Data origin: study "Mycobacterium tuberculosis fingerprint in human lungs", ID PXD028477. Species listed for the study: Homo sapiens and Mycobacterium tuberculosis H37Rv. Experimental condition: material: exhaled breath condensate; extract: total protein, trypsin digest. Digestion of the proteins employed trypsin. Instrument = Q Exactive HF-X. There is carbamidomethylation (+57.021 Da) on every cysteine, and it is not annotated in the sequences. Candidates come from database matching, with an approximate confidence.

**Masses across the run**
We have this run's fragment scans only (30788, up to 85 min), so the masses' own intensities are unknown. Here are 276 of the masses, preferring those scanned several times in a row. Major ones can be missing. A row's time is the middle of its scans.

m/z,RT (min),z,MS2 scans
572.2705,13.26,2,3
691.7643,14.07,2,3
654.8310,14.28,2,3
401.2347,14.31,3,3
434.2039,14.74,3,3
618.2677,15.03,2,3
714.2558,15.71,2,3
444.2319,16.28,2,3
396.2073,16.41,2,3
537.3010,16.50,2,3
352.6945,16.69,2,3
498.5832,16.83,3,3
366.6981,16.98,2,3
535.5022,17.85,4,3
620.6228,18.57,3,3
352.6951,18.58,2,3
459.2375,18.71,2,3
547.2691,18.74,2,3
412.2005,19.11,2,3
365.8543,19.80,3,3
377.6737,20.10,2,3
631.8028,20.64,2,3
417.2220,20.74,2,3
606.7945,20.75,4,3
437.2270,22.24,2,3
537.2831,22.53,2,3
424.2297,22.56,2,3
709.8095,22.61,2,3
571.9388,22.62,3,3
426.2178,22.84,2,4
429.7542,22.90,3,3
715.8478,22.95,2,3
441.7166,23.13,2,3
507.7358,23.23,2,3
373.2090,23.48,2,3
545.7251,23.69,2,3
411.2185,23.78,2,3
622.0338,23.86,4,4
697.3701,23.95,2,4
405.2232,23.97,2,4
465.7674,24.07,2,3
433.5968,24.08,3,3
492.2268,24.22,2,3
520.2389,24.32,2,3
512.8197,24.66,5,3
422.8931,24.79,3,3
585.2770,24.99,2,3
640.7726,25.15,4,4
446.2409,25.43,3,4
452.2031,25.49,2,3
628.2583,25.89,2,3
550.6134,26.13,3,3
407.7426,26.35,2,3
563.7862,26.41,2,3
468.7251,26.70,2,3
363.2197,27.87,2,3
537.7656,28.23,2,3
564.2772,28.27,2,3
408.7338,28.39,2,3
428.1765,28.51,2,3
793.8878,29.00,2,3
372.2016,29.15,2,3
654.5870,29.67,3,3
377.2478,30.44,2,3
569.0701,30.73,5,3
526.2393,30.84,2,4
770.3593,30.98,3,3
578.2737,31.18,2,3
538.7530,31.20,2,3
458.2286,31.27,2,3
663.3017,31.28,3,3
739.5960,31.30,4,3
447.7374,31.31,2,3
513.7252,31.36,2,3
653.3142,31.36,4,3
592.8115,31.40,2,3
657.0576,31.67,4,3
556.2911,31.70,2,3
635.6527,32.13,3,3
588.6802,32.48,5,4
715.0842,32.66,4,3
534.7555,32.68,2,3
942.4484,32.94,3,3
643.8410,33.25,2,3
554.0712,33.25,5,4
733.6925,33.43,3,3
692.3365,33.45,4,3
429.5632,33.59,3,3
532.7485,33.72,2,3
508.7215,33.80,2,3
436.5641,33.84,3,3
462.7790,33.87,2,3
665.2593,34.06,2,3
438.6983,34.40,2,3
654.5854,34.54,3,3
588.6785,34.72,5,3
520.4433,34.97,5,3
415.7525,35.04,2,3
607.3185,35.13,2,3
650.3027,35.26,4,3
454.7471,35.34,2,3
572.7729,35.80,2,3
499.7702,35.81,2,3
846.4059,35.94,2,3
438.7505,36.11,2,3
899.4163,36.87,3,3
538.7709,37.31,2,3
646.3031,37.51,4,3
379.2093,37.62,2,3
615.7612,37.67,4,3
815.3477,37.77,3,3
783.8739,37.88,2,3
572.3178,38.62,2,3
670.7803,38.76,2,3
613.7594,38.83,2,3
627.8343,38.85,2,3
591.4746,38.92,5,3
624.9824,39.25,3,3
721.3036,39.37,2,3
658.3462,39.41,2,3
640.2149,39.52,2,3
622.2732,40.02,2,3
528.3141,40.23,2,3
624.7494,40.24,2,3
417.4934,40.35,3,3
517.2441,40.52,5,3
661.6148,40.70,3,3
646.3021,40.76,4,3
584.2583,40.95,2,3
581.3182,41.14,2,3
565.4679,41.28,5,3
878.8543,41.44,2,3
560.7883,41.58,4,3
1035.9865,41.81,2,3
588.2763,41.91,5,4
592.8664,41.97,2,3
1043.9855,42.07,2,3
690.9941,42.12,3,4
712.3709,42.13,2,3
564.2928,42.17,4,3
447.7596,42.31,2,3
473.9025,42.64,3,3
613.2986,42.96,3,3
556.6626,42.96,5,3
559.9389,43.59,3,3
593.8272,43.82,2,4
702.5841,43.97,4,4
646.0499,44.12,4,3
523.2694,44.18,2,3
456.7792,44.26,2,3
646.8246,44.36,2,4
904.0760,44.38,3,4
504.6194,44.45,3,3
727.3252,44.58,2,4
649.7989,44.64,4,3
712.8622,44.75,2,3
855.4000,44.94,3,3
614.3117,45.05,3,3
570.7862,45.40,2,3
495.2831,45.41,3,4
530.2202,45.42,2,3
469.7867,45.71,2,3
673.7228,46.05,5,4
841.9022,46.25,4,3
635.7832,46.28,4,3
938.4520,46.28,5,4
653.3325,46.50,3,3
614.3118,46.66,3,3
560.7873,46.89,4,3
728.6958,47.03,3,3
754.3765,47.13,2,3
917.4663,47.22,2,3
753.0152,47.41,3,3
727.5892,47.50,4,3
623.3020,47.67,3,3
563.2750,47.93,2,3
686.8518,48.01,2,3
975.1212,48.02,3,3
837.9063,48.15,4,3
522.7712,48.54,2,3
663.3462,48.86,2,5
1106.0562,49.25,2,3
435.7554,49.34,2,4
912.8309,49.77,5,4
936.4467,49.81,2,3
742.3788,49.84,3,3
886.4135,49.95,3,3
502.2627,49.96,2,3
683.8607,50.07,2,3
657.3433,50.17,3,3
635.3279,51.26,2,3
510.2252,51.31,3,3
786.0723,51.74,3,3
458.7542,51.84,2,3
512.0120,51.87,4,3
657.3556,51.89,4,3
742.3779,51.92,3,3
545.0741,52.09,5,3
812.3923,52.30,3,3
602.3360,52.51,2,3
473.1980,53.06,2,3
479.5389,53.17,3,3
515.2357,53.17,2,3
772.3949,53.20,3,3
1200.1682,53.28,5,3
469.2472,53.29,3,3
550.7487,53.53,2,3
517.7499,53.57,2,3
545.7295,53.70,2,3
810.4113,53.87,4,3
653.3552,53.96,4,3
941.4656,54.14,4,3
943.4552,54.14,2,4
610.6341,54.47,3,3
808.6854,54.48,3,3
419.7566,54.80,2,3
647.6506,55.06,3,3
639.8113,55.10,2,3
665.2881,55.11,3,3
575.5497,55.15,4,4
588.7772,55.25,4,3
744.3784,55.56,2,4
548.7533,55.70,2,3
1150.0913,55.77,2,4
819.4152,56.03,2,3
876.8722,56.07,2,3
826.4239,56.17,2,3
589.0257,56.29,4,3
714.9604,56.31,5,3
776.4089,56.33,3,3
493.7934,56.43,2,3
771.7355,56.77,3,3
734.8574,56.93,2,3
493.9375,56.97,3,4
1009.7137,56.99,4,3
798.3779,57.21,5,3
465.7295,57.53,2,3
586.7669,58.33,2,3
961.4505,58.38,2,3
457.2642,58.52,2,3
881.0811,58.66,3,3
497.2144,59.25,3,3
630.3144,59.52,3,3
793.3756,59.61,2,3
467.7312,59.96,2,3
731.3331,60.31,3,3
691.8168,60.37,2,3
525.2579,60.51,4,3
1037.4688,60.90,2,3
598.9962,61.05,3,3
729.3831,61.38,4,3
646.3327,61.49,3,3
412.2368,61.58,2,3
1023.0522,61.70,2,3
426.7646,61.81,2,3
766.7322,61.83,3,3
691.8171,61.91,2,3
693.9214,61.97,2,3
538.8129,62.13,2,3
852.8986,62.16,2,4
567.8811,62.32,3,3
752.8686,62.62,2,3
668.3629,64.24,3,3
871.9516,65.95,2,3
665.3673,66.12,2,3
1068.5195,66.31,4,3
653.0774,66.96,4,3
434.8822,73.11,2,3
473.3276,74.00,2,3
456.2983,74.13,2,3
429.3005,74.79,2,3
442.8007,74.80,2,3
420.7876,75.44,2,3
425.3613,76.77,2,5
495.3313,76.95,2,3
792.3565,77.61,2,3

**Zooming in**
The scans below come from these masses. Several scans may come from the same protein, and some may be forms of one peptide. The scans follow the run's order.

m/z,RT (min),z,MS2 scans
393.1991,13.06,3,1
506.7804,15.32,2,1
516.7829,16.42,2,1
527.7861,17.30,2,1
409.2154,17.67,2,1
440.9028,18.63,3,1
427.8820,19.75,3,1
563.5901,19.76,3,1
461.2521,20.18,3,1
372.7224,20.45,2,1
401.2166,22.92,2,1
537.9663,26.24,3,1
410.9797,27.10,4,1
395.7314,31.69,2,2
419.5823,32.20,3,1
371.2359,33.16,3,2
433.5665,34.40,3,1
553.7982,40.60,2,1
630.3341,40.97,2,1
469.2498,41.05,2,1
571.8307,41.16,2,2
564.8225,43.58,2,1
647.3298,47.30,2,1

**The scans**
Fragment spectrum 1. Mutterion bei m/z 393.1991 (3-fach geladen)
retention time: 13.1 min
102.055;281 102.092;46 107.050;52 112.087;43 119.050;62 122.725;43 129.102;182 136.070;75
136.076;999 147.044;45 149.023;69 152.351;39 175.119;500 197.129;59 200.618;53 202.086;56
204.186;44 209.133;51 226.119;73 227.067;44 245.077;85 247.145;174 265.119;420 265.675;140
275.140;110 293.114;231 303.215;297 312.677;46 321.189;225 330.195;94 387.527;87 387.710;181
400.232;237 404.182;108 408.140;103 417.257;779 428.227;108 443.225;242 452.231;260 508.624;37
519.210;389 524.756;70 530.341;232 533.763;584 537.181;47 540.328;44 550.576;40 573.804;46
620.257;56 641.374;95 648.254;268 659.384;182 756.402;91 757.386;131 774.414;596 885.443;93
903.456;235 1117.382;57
Proposed peptide: (+42.01)-M(+15.99)SLEEIKNR
Match confidence: 80%
Close rivals: other (20%)
Source protein: Ankyrin repeat and LEM domain-containing protein 2 (ANKLE2, Q86XL3, Homo sapiens), if the peptide is right
Peaks accounted for:
  102.055 imm. E
  112.087 imm. R-NH3
  175.119 y1+
  200.618 y3-NH3++
  209.133 y3++
  265.675 y4++
  321.189 y5-H2O++
  330.195 y5++
  387.527 p-NH3+++
  400.232 y3-NH3+
  417.257 y3+
  519.210 b4+
  530.341 y4+
  620.257 a5+
  641.374 y5-H2O+
  648.254 b5+
  659.384 y5+

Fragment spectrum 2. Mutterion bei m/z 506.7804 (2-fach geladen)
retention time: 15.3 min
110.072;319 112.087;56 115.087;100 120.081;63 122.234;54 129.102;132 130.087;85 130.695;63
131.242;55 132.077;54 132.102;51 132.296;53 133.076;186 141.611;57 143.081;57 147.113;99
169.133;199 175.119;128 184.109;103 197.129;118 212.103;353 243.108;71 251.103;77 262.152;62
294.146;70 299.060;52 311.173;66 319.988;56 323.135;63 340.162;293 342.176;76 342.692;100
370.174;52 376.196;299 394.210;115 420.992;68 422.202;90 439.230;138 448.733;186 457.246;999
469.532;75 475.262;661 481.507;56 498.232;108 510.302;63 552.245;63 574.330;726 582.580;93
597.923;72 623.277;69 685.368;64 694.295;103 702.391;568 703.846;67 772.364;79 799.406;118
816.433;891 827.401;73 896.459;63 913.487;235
Proposed peptide: VPNQVVSNR
Match confidence: 99%
Source protein: Ribose-phosphate pyrophosphokinase (prs, P9WKE3, Mycobacterium tuberculosis)
Peaks accounted for:
  112.087 imm. R-NH3
  169.133 a2+
  175.119 y1+
  184.109 PN-CO internal
  197.129 b2+
  212.103 PN internal
  243.108 NQ internal
  294.146 b3-NH3+
  311.173 b3+
  340.162 PNQ internal
  342.176 NQV internal
  342.692 y6-H2O++
  376.196 y3+
  422.202 b4-NH3+
  439.230 b4+
  448.733 y8-NH3++
  457.246 y8++
  475.262 y4+
  574.330 y5+
  685.368 y6-NH3+
  702.391 y6+
  799.406 y7-NH3+
  816.433 y7+
  896.459 y8-NH3+
  913.487 y8+

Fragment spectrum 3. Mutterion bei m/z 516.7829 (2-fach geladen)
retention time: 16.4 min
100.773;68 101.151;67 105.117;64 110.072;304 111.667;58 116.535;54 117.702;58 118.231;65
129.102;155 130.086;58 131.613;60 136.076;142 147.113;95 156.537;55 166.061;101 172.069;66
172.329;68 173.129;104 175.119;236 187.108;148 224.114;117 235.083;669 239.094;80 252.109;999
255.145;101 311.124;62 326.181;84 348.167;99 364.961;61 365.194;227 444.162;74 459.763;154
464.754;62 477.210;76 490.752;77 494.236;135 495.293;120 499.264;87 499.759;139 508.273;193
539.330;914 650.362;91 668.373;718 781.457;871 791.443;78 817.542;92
Proposed peptide: NHIEPVAPR
Match confidence: 99%
Source protein: Alkyl hydroperoxide reductase Rv2159c (Rv2159c, O06218, Mycobacterium tuberculosis)
Peaks accounted for:
  110.072 imm. H
  175.119 y1+
  224.114 a2+
  235.083 b2-NH3+
  252.109 b2+
  255.145 y2-NH3+
  326.181 y3-NH3+
  348.167 b3-NH3+
  365.194 b3+
  459.763 y8++
  477.210 b4-NH3+
  494.236 b4+
  508.273 p-NH3++
  539.330 y5+
  650.362 y6-H2O+
  668.373 y6+
  781.457 y7+

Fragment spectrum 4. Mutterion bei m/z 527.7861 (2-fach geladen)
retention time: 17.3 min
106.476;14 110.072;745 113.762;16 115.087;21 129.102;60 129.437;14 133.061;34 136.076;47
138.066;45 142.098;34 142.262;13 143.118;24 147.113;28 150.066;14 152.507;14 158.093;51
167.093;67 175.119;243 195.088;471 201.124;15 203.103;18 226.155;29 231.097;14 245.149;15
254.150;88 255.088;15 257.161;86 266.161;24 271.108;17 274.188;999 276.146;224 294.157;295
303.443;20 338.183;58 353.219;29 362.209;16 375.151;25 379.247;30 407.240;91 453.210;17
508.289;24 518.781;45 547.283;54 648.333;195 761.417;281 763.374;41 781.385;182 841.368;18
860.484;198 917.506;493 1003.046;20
Proposed peptide: HGVITSADVR
Match confidence: 99%
Source protein: Malate synthase G (glcB, P9WK17, Mycobacterium tuberculosis)
Peaks accounted for:
  110.072 imm. H
  158.093 y1-NH3+
  167.093 a2+
  175.119 y1+
  195.088 b2+
  257.161 y2-NH3+
  266.161 a3+
  274.188 y2+
  276.146 b3-H2O+
  294.157 b3+
  375.151 TSAD internal
  379.247 a4+
  407.240 b4+
  508.289 b5+
  518.781 p-H2O++
  547.283 y5+
  648.333 y6+
  761.417 y7+
  763.374 b8-H2O+
  781.385 b8+
  860.484 y8+
  917.506 y9+

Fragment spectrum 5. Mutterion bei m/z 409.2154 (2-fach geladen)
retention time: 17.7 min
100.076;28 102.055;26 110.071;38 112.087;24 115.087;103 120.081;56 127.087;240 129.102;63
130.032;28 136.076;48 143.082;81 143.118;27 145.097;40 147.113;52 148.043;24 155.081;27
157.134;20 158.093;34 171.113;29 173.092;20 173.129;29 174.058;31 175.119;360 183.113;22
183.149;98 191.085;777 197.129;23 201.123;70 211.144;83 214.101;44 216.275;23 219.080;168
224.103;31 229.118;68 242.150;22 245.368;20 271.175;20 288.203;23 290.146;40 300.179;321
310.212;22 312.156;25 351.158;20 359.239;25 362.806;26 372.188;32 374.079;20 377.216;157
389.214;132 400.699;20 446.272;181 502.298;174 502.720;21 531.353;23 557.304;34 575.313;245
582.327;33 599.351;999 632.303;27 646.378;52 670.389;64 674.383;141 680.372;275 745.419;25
Proposed peptide: M(+15.99)APLVDR
Match confidence: 99%
Source protein: Malate synthase G (glcB, P9WK17, Mycobacterium tuberculosis)
Peaks accounted for:
  112.087 imm. R-NH3
  155.081 b2-CH4SO+
  158.093 y1-NH3+
  175.119 y1+
  183.149 PL-CO internal
  191.085 a2+
  211.144 PL internal
  219.080 b2+
  290.146 y2+
  300.179 y5++
  310.212 PLV internal
  372.188 y3-NH3+
  377.216 p-CH4SO++
  389.214 y3+
  400.699 p-NH3++
  502.298 y4+
  582.327 y5-NH3+
  599.351 y5+
  670.389 y6+

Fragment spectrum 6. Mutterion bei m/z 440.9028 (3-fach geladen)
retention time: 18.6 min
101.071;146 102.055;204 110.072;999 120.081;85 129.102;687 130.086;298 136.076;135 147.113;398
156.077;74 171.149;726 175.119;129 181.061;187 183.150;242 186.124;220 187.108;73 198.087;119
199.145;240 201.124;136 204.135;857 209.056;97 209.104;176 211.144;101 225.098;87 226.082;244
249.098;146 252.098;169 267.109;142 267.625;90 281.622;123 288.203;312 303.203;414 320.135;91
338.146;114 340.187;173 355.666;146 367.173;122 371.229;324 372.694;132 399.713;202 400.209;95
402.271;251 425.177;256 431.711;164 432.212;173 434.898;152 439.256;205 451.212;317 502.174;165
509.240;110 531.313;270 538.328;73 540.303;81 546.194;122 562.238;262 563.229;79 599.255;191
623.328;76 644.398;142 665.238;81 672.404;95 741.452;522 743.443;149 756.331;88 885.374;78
Proposed peptide: QNAEHPIEVVGK
Match confidence: 99%
Source protein: Ketol-acid reductoisomerase (NADP(+)) (ilvC, P9WKJ7, Mycobacterium tuberculosis)
Peaks accounted for:
  101.071 a1+
  102.055 imm. E
  110.072 imm. H
  129.102 y1-H2O+
  130.086 y1-NH3+
  147.113 y1+
  171.149 VV-CO internal
  183.150 PI-CO internal
  186.124 y2-H2O+
  187.108 y2-NH3+
  199.145 VV internal
  204.135 y2+
  211.144 PI internal
  225.098 b2-H2O+
  226.082 b2-NH3+
  249.098 EH-H2O internal
  267.109 EH internal
  281.622 b5-H2O++
  303.203 y3+
  320.135 AEH-H2O internal
  338.146 AEH internal
  340.187 PIE internal
  371.229 y7++
  402.271 y4+
  425.177 b4-H2O+
  434.898 p-H2O+++
  439.256 PIEV internal
  451.212 b8-H2O++
  531.313 y5+
  538.328 PIEVV internal
  562.238 b5-H2O+
  644.398 y6+
  741.452 y7+

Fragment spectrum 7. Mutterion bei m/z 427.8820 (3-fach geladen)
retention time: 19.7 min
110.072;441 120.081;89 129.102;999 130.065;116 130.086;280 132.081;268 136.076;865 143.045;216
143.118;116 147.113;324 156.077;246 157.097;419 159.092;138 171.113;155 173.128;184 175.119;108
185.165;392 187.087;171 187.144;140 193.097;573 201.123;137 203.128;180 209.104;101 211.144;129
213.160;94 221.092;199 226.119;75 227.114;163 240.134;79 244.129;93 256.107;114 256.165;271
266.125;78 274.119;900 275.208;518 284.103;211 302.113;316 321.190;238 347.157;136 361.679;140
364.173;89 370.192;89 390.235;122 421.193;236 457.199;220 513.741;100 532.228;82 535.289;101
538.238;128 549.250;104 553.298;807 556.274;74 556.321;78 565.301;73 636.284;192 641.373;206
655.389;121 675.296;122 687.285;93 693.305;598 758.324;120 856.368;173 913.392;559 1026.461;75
Proposed peptide: VGVIGYGSQGHAH
Match confidence: 99%
Source protein: Ketol-acid reductoisomerase (NADP(+)) (ilvC, P9WKJ7, Mycobacterium tuberculosis)
Peaks accounted for:
  110.072 imm. H
  129.102 a2+
  136.076 imm. Y
  143.118 IG-CO internal
  156.077 y1+
  157.097 b2+
  171.113 IG internal
  185.165 VI-CO internal
  193.097 GY-CO internal
  209.104 y2-H2O+
  213.160 VI internal
  221.092 GY internal
  227.114 y2+
  256.165 b3+
  266.125 GHA internal
  347.157 y7++
  364.173 y3+
  421.193 y4+
  457.199 y9++
  513.741 y10++
  532.228 y5-NH3+
  549.250 y5+
  636.284 y6+
  675.296 y7-H2O+
  693.305 y7+
  856.368 y8+
  913.392 y9+

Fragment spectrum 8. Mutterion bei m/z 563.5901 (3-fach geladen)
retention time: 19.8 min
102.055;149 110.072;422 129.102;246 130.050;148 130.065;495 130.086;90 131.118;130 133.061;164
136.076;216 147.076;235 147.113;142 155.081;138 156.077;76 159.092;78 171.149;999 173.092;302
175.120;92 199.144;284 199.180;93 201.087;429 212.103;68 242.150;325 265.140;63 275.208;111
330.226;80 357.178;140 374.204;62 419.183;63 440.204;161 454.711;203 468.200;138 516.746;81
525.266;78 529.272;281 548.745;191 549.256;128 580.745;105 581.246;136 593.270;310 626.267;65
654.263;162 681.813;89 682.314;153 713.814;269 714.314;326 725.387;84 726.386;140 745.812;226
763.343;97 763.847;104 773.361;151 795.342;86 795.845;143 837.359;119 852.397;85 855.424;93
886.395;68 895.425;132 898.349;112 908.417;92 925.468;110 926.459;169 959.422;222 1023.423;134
Proposed peptide: VVGSWHGEPM(+15.99)PM(+15.99)SSR
Match confidence: 99%
Source protein: Alkyl hydroperoxide reductase Rv2159c (Rv2159c, O06218, Mycobacterium tuberculosis)
Peaks accounted for:
  102.055 imm. E
  110.072 imm. H
  159.092 imm. W
  171.149 a2+
  175.120 y1+
  199.144 b2+
  419.183 y7++
  468.200 GSWH internal
  529.272 b5+
  548.745 b10++
  580.745 y10++
  581.246 y10++ isotope
  593.270 y5+
  713.814 y13-CH4SO++
  714.314 b13++
  745.812 y13++
  763.343 y14-CH4SO++
  763.847 y14-CH4SO++ isotope
  773.361 y7-CH4SO+
  795.342 y14++
  795.845 y14++ isotope
  837.359 y7+
  852.397 b8+
  959.422 y9-CH4SO+
  1023.423 y9+

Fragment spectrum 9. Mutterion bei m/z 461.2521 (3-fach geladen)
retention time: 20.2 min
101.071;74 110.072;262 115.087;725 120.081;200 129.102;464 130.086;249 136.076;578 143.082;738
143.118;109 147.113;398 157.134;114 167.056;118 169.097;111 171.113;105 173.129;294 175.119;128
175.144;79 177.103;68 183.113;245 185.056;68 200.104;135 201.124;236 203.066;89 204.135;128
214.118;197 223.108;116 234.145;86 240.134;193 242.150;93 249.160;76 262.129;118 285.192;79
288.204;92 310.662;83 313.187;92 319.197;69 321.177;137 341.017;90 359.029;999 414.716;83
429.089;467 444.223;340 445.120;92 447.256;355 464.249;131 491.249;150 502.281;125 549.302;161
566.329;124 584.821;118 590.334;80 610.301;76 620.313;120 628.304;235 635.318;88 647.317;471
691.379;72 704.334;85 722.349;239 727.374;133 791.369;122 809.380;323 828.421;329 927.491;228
Proposed peptide: AAAAGLVTVHGDATK
Match confidence: 99%
Source protein: Possible transmembrane cation transporter (Rv3200c, O53346, Mycobacterium tuberculosis)
Peaks accounted for:
  110.072 imm. H
  115.087 a2+
  129.102 y1-H2O+
  130.086 y1-NH3+
  143.082 b2+
  147.113 y1+
  200.104 AAG internal
  214.118 b3+
  242.150 AGL internal
  313.187 AAGL internal
  319.197 y3+
  414.716 y8++
  464.249 y9++
  491.249 y5+
  549.302 y11++
  584.821 y12++
  610.301 y6-H2O+
  628.304 y6+
  691.379 p++
  727.374 y7+
  828.421 y8+
  927.491 y9+

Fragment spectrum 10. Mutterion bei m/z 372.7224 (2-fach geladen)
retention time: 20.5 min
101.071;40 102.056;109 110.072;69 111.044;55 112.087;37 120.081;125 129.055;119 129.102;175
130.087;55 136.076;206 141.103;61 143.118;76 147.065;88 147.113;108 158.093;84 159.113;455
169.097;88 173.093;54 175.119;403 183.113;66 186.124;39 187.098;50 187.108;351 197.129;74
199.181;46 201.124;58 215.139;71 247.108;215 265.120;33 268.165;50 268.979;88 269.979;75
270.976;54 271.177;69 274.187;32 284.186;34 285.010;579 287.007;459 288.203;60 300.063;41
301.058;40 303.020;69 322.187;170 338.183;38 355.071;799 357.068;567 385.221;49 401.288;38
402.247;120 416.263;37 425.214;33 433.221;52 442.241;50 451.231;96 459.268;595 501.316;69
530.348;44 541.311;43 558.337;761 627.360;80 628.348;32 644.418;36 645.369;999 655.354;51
Proposed peptide: VSVGNLR
Match confidence: 99%
Source protein: Malate synthase G (glcB, P9WK17, Mycobacterium tuberculosis)
Peaks accounted for:
  112.087 imm. R-NH3
  158.093 y1-NH3+
  159.113 a2+
  169.097 b2-H2O+
  175.119 y1+
  187.108 b2+
  268.165 b3-H2O+
  271.177 y2-NH3+
  288.203 y2+
  385.221 y3-NH3+
  402.247 y3+
  442.241 y4-NH3+
  459.268 y4+
  541.311 y5-NH3+
  558.337 y5+
  627.360 y6-H2O+
  628.348 y6-NH3+
  645.369 y6+

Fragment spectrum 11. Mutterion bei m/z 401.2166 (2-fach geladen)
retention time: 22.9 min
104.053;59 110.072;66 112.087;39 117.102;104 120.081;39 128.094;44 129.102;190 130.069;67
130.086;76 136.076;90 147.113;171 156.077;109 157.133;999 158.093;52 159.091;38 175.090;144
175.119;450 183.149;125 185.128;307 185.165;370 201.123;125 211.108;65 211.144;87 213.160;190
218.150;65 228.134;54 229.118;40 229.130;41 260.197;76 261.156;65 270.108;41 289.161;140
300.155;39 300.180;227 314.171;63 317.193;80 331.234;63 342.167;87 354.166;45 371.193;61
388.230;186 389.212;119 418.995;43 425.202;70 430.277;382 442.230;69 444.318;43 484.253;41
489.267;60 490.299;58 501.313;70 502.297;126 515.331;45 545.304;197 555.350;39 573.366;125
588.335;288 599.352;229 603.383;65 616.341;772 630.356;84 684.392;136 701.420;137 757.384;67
Relative to scan 5, this peptide measures about 16.00 Da lighter. Recurring here: scan 5's y1+, y3+, y4+, y5+ and y5++.
Proposed peptide: MAPLVDR
Match confidence: 95%
Source protein: Malate synthase G (glcB, P9WK17, Mycobacterium tuberculosis)
Peaks accounted for:
  104.053 imm. M
  112.087 imm. R-NH3
  158.093 y1-NH3+
  175.090 a2+
  175.119 y1+
  300.180 y5++
  389.212 y3+
  502.297 y4+
  599.352 y5+

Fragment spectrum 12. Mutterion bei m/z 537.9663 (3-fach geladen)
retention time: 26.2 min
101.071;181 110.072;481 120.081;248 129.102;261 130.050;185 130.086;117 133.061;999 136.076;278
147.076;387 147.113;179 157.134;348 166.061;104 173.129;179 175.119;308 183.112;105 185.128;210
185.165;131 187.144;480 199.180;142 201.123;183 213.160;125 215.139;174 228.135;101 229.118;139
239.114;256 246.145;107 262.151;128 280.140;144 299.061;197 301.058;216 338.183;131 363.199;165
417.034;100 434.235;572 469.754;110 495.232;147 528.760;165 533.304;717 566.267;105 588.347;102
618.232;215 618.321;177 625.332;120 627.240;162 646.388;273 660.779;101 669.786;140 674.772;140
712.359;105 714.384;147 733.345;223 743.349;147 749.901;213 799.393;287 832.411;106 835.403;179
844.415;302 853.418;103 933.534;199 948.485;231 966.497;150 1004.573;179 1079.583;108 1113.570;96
Proposed peptide: LAGTQHASSIIVATSR
Match confidence: 99%
Source protein: Possible transmembrane cation transporter (Rv3200c, O53346, Mycobacterium tuberculosis)
Peaks accounted for:
  101.071 imm. Q
  110.072 imm. H
  157.134 a2+
  175.119 y1+
  185.128 b2+
  262.151 y2+
  363.199 y3+
  434.235 y4+
  533.304 y5+
  646.388 y6+
  714.384 y14++
  749.901 y15++
  835.403 b9-H2O+
  853.418 b9+
  933.534 y9+
  948.485 b10-H2O+
  966.497 b10+
  1004.573 y10+
  1079.583 b11+

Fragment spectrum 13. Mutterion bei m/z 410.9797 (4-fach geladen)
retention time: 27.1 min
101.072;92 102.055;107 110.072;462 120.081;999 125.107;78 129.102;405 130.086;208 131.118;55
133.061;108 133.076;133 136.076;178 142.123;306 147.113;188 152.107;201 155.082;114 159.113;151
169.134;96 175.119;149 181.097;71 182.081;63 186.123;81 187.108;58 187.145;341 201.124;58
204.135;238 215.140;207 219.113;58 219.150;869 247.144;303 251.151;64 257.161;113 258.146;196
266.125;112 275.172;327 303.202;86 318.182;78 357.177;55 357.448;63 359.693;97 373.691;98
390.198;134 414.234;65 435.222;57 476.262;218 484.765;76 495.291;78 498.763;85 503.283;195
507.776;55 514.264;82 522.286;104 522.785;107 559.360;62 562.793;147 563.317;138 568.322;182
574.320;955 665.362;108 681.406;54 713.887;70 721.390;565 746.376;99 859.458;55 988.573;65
Proposed peptide: LTPGFHGLHIHQVGK
Match confidence: 99%
Source protein: Superoxide dismutase [Cu-Zn] (sodC, P9WGE9, Mycobacterium tuberculosis)
Peaks accounted for:
  101.072 imm. Q
  110.072 imm. H
  120.081 imm. F
  129.102 y1-H2O+
  130.086 y1-NH3+
  147.113 y1+
  152.107 y3++
  186.123 y2-H2O+
  187.108 y2-NH3+
  187.145 a2+
  204.135 y2+
  215.140 b2+
  303.202 y3+
  357.448 y13++++
  414.234 y4-NH3+
  476.262 y13+++
  563.317 y10++
  568.322 y5+
  665.362 y12++
  681.406 y6+
  713.887 y13++
  988.573 y9+

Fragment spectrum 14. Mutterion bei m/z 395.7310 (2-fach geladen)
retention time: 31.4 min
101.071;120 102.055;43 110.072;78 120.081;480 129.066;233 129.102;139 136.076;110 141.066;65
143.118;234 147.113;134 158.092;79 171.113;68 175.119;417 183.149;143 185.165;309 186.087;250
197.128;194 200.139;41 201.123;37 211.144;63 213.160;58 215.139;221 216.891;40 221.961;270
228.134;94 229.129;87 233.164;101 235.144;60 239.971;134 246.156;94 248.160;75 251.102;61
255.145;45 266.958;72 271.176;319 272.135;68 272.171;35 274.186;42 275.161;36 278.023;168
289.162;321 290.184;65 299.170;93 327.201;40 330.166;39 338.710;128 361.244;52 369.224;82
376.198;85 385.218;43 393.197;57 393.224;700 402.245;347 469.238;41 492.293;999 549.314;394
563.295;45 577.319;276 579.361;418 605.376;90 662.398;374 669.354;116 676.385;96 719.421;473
Proposed peptide: AGGLVFAR
Match confidence: 99%
Source protein: Alkyl hydroperoxide reductase Rv2159c (Rv2159c, O06218, Mycobacterium tuberculosis)
Peaks accounted for:
  101.071 a2+
  120.081 imm. F
  129.066 b2+
  143.118 GL-CO internal
  158.092 a3+
  171.113 GL internal
  175.119 y1+
  185.165 LV-CO internal
  186.087 b3+
  213.160 LV internal
  228.134 GGL internal
  229.129 y2-NH3+
  246.156 y2+
  271.176 a4+
  299.170 b4+
  327.201 GGLV internal
  376.198 y3-NH3+
  393.224 y3+
  492.293 y4+
  605.376 y5+
  662.398 y6+
  719.421 y7+

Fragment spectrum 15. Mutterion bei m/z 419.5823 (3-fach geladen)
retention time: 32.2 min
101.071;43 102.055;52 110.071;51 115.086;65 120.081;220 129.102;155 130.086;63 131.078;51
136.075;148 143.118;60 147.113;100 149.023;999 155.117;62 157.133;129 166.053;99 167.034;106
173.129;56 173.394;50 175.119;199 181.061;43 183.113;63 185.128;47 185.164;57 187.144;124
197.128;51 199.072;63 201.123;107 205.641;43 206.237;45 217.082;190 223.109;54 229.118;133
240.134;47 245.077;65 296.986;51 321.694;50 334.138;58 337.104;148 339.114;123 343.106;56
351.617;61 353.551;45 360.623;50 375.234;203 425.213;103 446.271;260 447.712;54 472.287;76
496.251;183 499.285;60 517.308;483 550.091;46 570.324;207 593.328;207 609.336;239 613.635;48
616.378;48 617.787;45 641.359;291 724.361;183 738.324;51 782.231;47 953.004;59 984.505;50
Proposed peptide: KEAVAAAVAASLR
Match confidence: 99%
Source protein: Alkyl hydroperoxide reductase Rv2159c (Rv2159c, O06218, Mycobacterium tuberculosis)
Peaks accounted for:
  102.055 imm. E
  175.119 y1+
  240.134 b2-H2O+
  375.234 y3+
  446.271 y4+
  499.285 b5+
  517.308 y5+
  570.324 b6+
  616.378 y6+
  641.359 b7+

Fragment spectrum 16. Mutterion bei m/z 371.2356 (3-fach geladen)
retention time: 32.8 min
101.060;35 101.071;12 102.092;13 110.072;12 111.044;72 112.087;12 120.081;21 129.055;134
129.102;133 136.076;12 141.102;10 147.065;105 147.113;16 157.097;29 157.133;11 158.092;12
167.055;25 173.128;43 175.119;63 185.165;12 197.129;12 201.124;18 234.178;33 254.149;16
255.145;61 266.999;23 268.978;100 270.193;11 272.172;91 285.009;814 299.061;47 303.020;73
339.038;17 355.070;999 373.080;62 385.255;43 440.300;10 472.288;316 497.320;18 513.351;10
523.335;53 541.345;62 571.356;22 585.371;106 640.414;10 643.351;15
Proposed peptide: KQKSVSIPPK
Match confidence: 75%
Close rivals: other (25%)
Source protein: Dynein heavy chain domain-containing protein 1 (DNHD1, Q96M86, Homo sapiens), if the peptide is right
Peaks accounted for:
  101.071 imm. Q
  120.081 b2-H2O++
  129.102 y1-H2O+
  147.113 y1+
  385.255 b3+
  472.288 b4+
  571.356 b5+

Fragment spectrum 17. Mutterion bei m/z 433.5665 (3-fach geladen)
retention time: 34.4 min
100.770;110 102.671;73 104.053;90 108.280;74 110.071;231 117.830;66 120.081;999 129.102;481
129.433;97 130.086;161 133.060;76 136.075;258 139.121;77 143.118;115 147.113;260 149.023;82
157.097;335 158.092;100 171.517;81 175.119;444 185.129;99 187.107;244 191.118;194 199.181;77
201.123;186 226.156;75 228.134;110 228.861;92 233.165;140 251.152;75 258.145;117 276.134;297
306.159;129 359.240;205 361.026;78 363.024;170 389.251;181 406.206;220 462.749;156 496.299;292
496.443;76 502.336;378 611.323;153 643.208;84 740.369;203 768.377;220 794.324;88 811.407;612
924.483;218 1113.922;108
Proposed peptide: VGAFLAEDHALR
Match confidence: 99%
Source protein: Probable acyl-CoA dehydrogenase FadE22 (fadE22, I6X654, Mycobacterium tuberculosis)
Peaks accounted for:
  110.071 imm. H
  120.081 imm. F
  129.102 a2+
  157.097 b2+
  158.092 y1-NH3+
  175.119 y1+
  185.129 LA internal
  228.134 b3+
  276.134 GAF internal
  359.240 y3+
  406.206 y7++
  462.749 y8++
  496.299 y4+
  611.323 y5+
  740.369 y6+
  811.407 y7+
  924.483 y8+

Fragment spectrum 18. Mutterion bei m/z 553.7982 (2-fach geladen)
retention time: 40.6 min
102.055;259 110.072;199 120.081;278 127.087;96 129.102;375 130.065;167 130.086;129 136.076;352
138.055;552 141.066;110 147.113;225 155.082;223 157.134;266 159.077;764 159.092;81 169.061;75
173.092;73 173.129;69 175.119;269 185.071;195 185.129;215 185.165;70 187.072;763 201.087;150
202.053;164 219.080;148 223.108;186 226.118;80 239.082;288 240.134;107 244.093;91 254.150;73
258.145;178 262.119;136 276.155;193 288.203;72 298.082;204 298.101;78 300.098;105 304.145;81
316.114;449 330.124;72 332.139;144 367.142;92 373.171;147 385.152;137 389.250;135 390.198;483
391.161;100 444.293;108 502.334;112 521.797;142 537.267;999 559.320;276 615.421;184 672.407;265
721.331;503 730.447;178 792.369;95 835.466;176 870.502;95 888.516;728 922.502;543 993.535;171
Proposed peptide: AM(+15.99)GTDLLTIR
Match confidence: 90%
Source protein: Conserved protein (Rv1871c, P95144, Mycobacterium tuberculosis)
Peaks accounted for:
  155.082 b2-CH4SO+
  175.119 y1+
  219.080 b2+
  288.203 y2+
  389.250 y3+
  502.334 y4+
  521.797 p-CH4SO++
  615.421 y5+
  730.447 y6+
  870.502 y8-H2O+
  888.516 y8+

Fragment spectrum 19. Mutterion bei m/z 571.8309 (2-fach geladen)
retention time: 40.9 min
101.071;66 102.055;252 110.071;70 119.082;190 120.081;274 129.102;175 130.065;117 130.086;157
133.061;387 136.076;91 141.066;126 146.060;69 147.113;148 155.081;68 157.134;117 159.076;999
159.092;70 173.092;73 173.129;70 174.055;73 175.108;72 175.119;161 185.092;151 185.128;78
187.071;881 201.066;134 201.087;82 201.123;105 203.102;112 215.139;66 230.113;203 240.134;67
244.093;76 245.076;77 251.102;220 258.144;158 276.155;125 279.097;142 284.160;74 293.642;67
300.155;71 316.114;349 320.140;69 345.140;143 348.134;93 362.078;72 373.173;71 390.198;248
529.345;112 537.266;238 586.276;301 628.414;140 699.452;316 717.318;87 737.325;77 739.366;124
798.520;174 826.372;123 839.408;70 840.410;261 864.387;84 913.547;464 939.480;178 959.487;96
Proposed peptide: TQDVAVLQLR
Match confidence: 99%
Source protein: Serine protease, putative (MT0133, L7N4F0, Mycobacterium tuberculosis)
Peaks accounted for:
  101.071 imm. Q
  175.119 y1+
  230.113 b2+
  345.140 b3+
  529.345 y4+
  628.414 y5+
  699.452 y6+
  798.520 y7+
  913.547 y8+

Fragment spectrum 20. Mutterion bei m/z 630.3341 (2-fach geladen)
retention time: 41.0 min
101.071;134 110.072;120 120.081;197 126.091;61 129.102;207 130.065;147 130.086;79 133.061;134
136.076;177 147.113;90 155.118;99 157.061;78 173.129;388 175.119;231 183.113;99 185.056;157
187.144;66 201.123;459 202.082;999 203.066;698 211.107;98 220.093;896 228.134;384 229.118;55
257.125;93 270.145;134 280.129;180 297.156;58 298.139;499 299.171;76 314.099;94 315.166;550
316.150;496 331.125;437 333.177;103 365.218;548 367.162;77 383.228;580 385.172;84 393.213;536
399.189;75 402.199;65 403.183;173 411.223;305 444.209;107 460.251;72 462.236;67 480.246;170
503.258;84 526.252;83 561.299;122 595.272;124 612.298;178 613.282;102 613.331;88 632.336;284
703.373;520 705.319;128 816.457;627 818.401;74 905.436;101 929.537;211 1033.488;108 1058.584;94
Proposed peptide: SNEILAATGIDR
Match confidence: 99%
Source protein: Small ribosomal subunit protein uS13 (rpsM, P9WH61, Mycobacterium tuberculosis)
Peaks accounted for:
  175.119 y1+
  185.056 b2-NH3+
  202.082 b2+
  314.099 b3-NH3+
  331.125 b3+
  444.209 b4+
  460.251 y4+
  561.299 y5+
  632.336 y6+
  703.373 y7+
  816.457 y8+
  929.537 y9+
  1058.584 y10+

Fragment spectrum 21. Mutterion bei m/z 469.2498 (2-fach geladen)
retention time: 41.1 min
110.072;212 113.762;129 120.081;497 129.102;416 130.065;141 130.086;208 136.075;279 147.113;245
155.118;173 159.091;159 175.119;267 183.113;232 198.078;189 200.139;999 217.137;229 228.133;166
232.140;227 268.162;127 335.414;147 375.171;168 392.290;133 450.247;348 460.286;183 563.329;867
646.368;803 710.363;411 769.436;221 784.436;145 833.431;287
Proposed peptide: NLM(+15.99)LFAGR
Match confidence: 99%
Source protein: Ribose-phosphate pyrophosphokinase (prs, P9WKE3, Mycobacterium tuberculosis)
Peaks accounted for:
  120.081 imm. F
  175.119 y1+
  200.139 a2+
  228.133 b2+
  232.140 y2+
  375.171 b3+
  450.247 y4+
  563.329 y5+
  646.368 y6-CH4SO+
  710.363 y6+

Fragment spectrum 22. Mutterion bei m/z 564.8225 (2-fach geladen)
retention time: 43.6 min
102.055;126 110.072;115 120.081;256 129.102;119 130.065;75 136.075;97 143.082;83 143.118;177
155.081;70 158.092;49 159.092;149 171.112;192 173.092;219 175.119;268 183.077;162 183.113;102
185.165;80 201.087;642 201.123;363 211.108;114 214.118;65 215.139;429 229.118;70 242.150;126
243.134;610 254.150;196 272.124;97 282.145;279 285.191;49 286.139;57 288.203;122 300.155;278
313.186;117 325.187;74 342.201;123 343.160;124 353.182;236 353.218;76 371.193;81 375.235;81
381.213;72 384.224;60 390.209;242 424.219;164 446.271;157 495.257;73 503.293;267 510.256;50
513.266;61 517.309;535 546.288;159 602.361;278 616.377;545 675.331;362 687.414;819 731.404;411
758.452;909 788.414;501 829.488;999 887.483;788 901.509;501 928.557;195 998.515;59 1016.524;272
Relative to scan 15, this peptide measures about 128.09 Da lighter. The peaks in common include that scan's y1+, y3+, y4+, y5+ and y6+. Moved by the same mass: that scan's b5+ to 371.193 (b4+ here), b7+ to 513.266 (b6+ here).
Proposed peptide: EAVAAAVAASLR
Match confidence: 99%
Source protein: Alkyl hydroperoxide reductase Rv2159c (Rv2159c, O06218, Mycobacterium tuberculosis)
Peaks accounted for:
  102.055 a1+
  143.082 AA internal
  143.118 AV-CO internal
  158.092 y1-NH3+
  171.112 AV internal
  173.092 a2+
  175.119 y1+
  183.077 b2-H2O+
  183.113 SL-H2O internal
  201.087 b2+
  201.123 SL internal
  214.118 AAA internal
  242.150 AVA internal
  282.145 b3-H2O+
  288.203 y2+
  300.155 b3+
  313.186 AVAA internal
  353.182 b4-H2O+
  371.193 b4+
  375.235 y3+
  424.219 b5-H2O+
  446.271 y4+
  495.257 b6-H2O+
  513.266 b6+
  517.309 y5+
  616.377 y6+
  687.414 y7+
  758.452 y8+
  829.488 y9+
  928.557 y10+
Probable co-eluting peptide: EVGLEVLGSAR (2+), giving b2+ 229.118, b3+ 286.139, y4+ 390.209, y5+ 503.293, y6+ 602.361, y7+ 731.404, y9+ 901.509

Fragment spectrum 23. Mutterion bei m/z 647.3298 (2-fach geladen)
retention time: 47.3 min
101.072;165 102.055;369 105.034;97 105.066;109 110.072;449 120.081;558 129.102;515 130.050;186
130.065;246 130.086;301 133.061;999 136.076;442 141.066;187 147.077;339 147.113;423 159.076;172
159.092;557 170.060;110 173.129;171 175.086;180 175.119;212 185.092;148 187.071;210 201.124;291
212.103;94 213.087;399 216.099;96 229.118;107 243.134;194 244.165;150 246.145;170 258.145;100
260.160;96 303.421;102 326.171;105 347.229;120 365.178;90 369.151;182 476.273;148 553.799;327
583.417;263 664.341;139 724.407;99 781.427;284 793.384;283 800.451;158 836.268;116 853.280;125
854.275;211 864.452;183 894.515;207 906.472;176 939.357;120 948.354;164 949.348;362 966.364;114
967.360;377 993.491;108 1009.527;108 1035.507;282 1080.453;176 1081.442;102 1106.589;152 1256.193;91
Proposed peptide: unassigned

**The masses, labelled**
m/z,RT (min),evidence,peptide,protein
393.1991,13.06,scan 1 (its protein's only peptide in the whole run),(+42.01)-M(+15.99)SLEEIKNR (uncertain),"ANKLE2, if the peptide is right (rests on one peptide)"
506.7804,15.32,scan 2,VPNQVVSNR,prs
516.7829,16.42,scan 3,NHIEPVAPR,Rv2159c
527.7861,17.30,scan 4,HGVITSADVR,glcB
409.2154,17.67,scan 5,M(+15.99)APLVDR,glcB
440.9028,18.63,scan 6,QNAEHPIEVVGK,ilvC
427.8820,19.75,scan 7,VGVIGYGSQGHAH,ilvC
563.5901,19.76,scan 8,VVGSWHGEPM(+15.99)PM(+15.99)SSR,Rv2159c
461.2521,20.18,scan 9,AAAAGLVTVHGDATK,Possible transmembrane cation transporter (O53346)
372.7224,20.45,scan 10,VSVGNLR,glcB
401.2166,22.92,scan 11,MAPLVDR,glcB
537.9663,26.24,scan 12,LAGTQHASSIIVATSR,Possible transmembrane cation transporter (O53346)
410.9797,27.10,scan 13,LTPGFHGLHIHQVGK,sodC
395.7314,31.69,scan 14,AGGLVFAR,Rv2159c
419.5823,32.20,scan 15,KEAVAAAVAASLR,Rv2159c
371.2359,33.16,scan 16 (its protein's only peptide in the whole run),KQKSVSIPPK (uncertain),"DNHD1, if the peptide is right (rests on one peptide)"
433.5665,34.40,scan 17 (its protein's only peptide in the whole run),VGAFLAEDHALR,fadE22 (rests on one peptide)
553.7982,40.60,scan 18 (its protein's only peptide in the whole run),AM(+15.99)GTDLLTIR,Conserved protein (P95144) (rests on one peptide)
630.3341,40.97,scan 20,SNEILAATGIDR,rpsM
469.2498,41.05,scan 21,NLM(+15.99)LFAGR,prs
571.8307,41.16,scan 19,TQDVAVLQLR,"Serine protease, putative (L7N4F0)"
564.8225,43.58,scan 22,EAVAAAVAASLR,Rv2159c
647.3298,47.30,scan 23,unknown,-

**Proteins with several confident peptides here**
- Scans 2 and 21: 2 peptides of Ribose-phosphate pyrophosphokinase (prs, P9WKE3, Mycobacterium tuberculosis). These scans cover residues 11-18 and 208-216 of its 326 residues.
- Scans 3, 8, 14, 15 and 22: 5 peptides of Alkyl hydroperoxide reductase Rv2159c (Rv2159c, O06218, Mycobacterium tuberculosis). These scans cover residues 5-13, 68-80, 180-187 and 248-262 of its 344 residues.
- Scans 4, 5, 10 and 11: 3 peptides of Malate synthase G (glcB, P9WK17, Mycobacterium tuberculosis). These scans cover residues 5-11, 650-659 and 665-671 of its 741 residues.
- Scans 6 and 7: 2 peptides of Ketol-acid reductoisomerase (NADP(+)) (ilvC, P9WKJ7, Mycobacterium tuberculosis). These scans cover residues 21-33 and 309-320 of its 337 residues.
- Scans 9 and 12: 2 peptides of Possible transmembrane cation transporter (Rv3200c, O53346, Mycobacterium tuberculosis). These scans cover residues 188-202 and 208-223 of its 355 residues.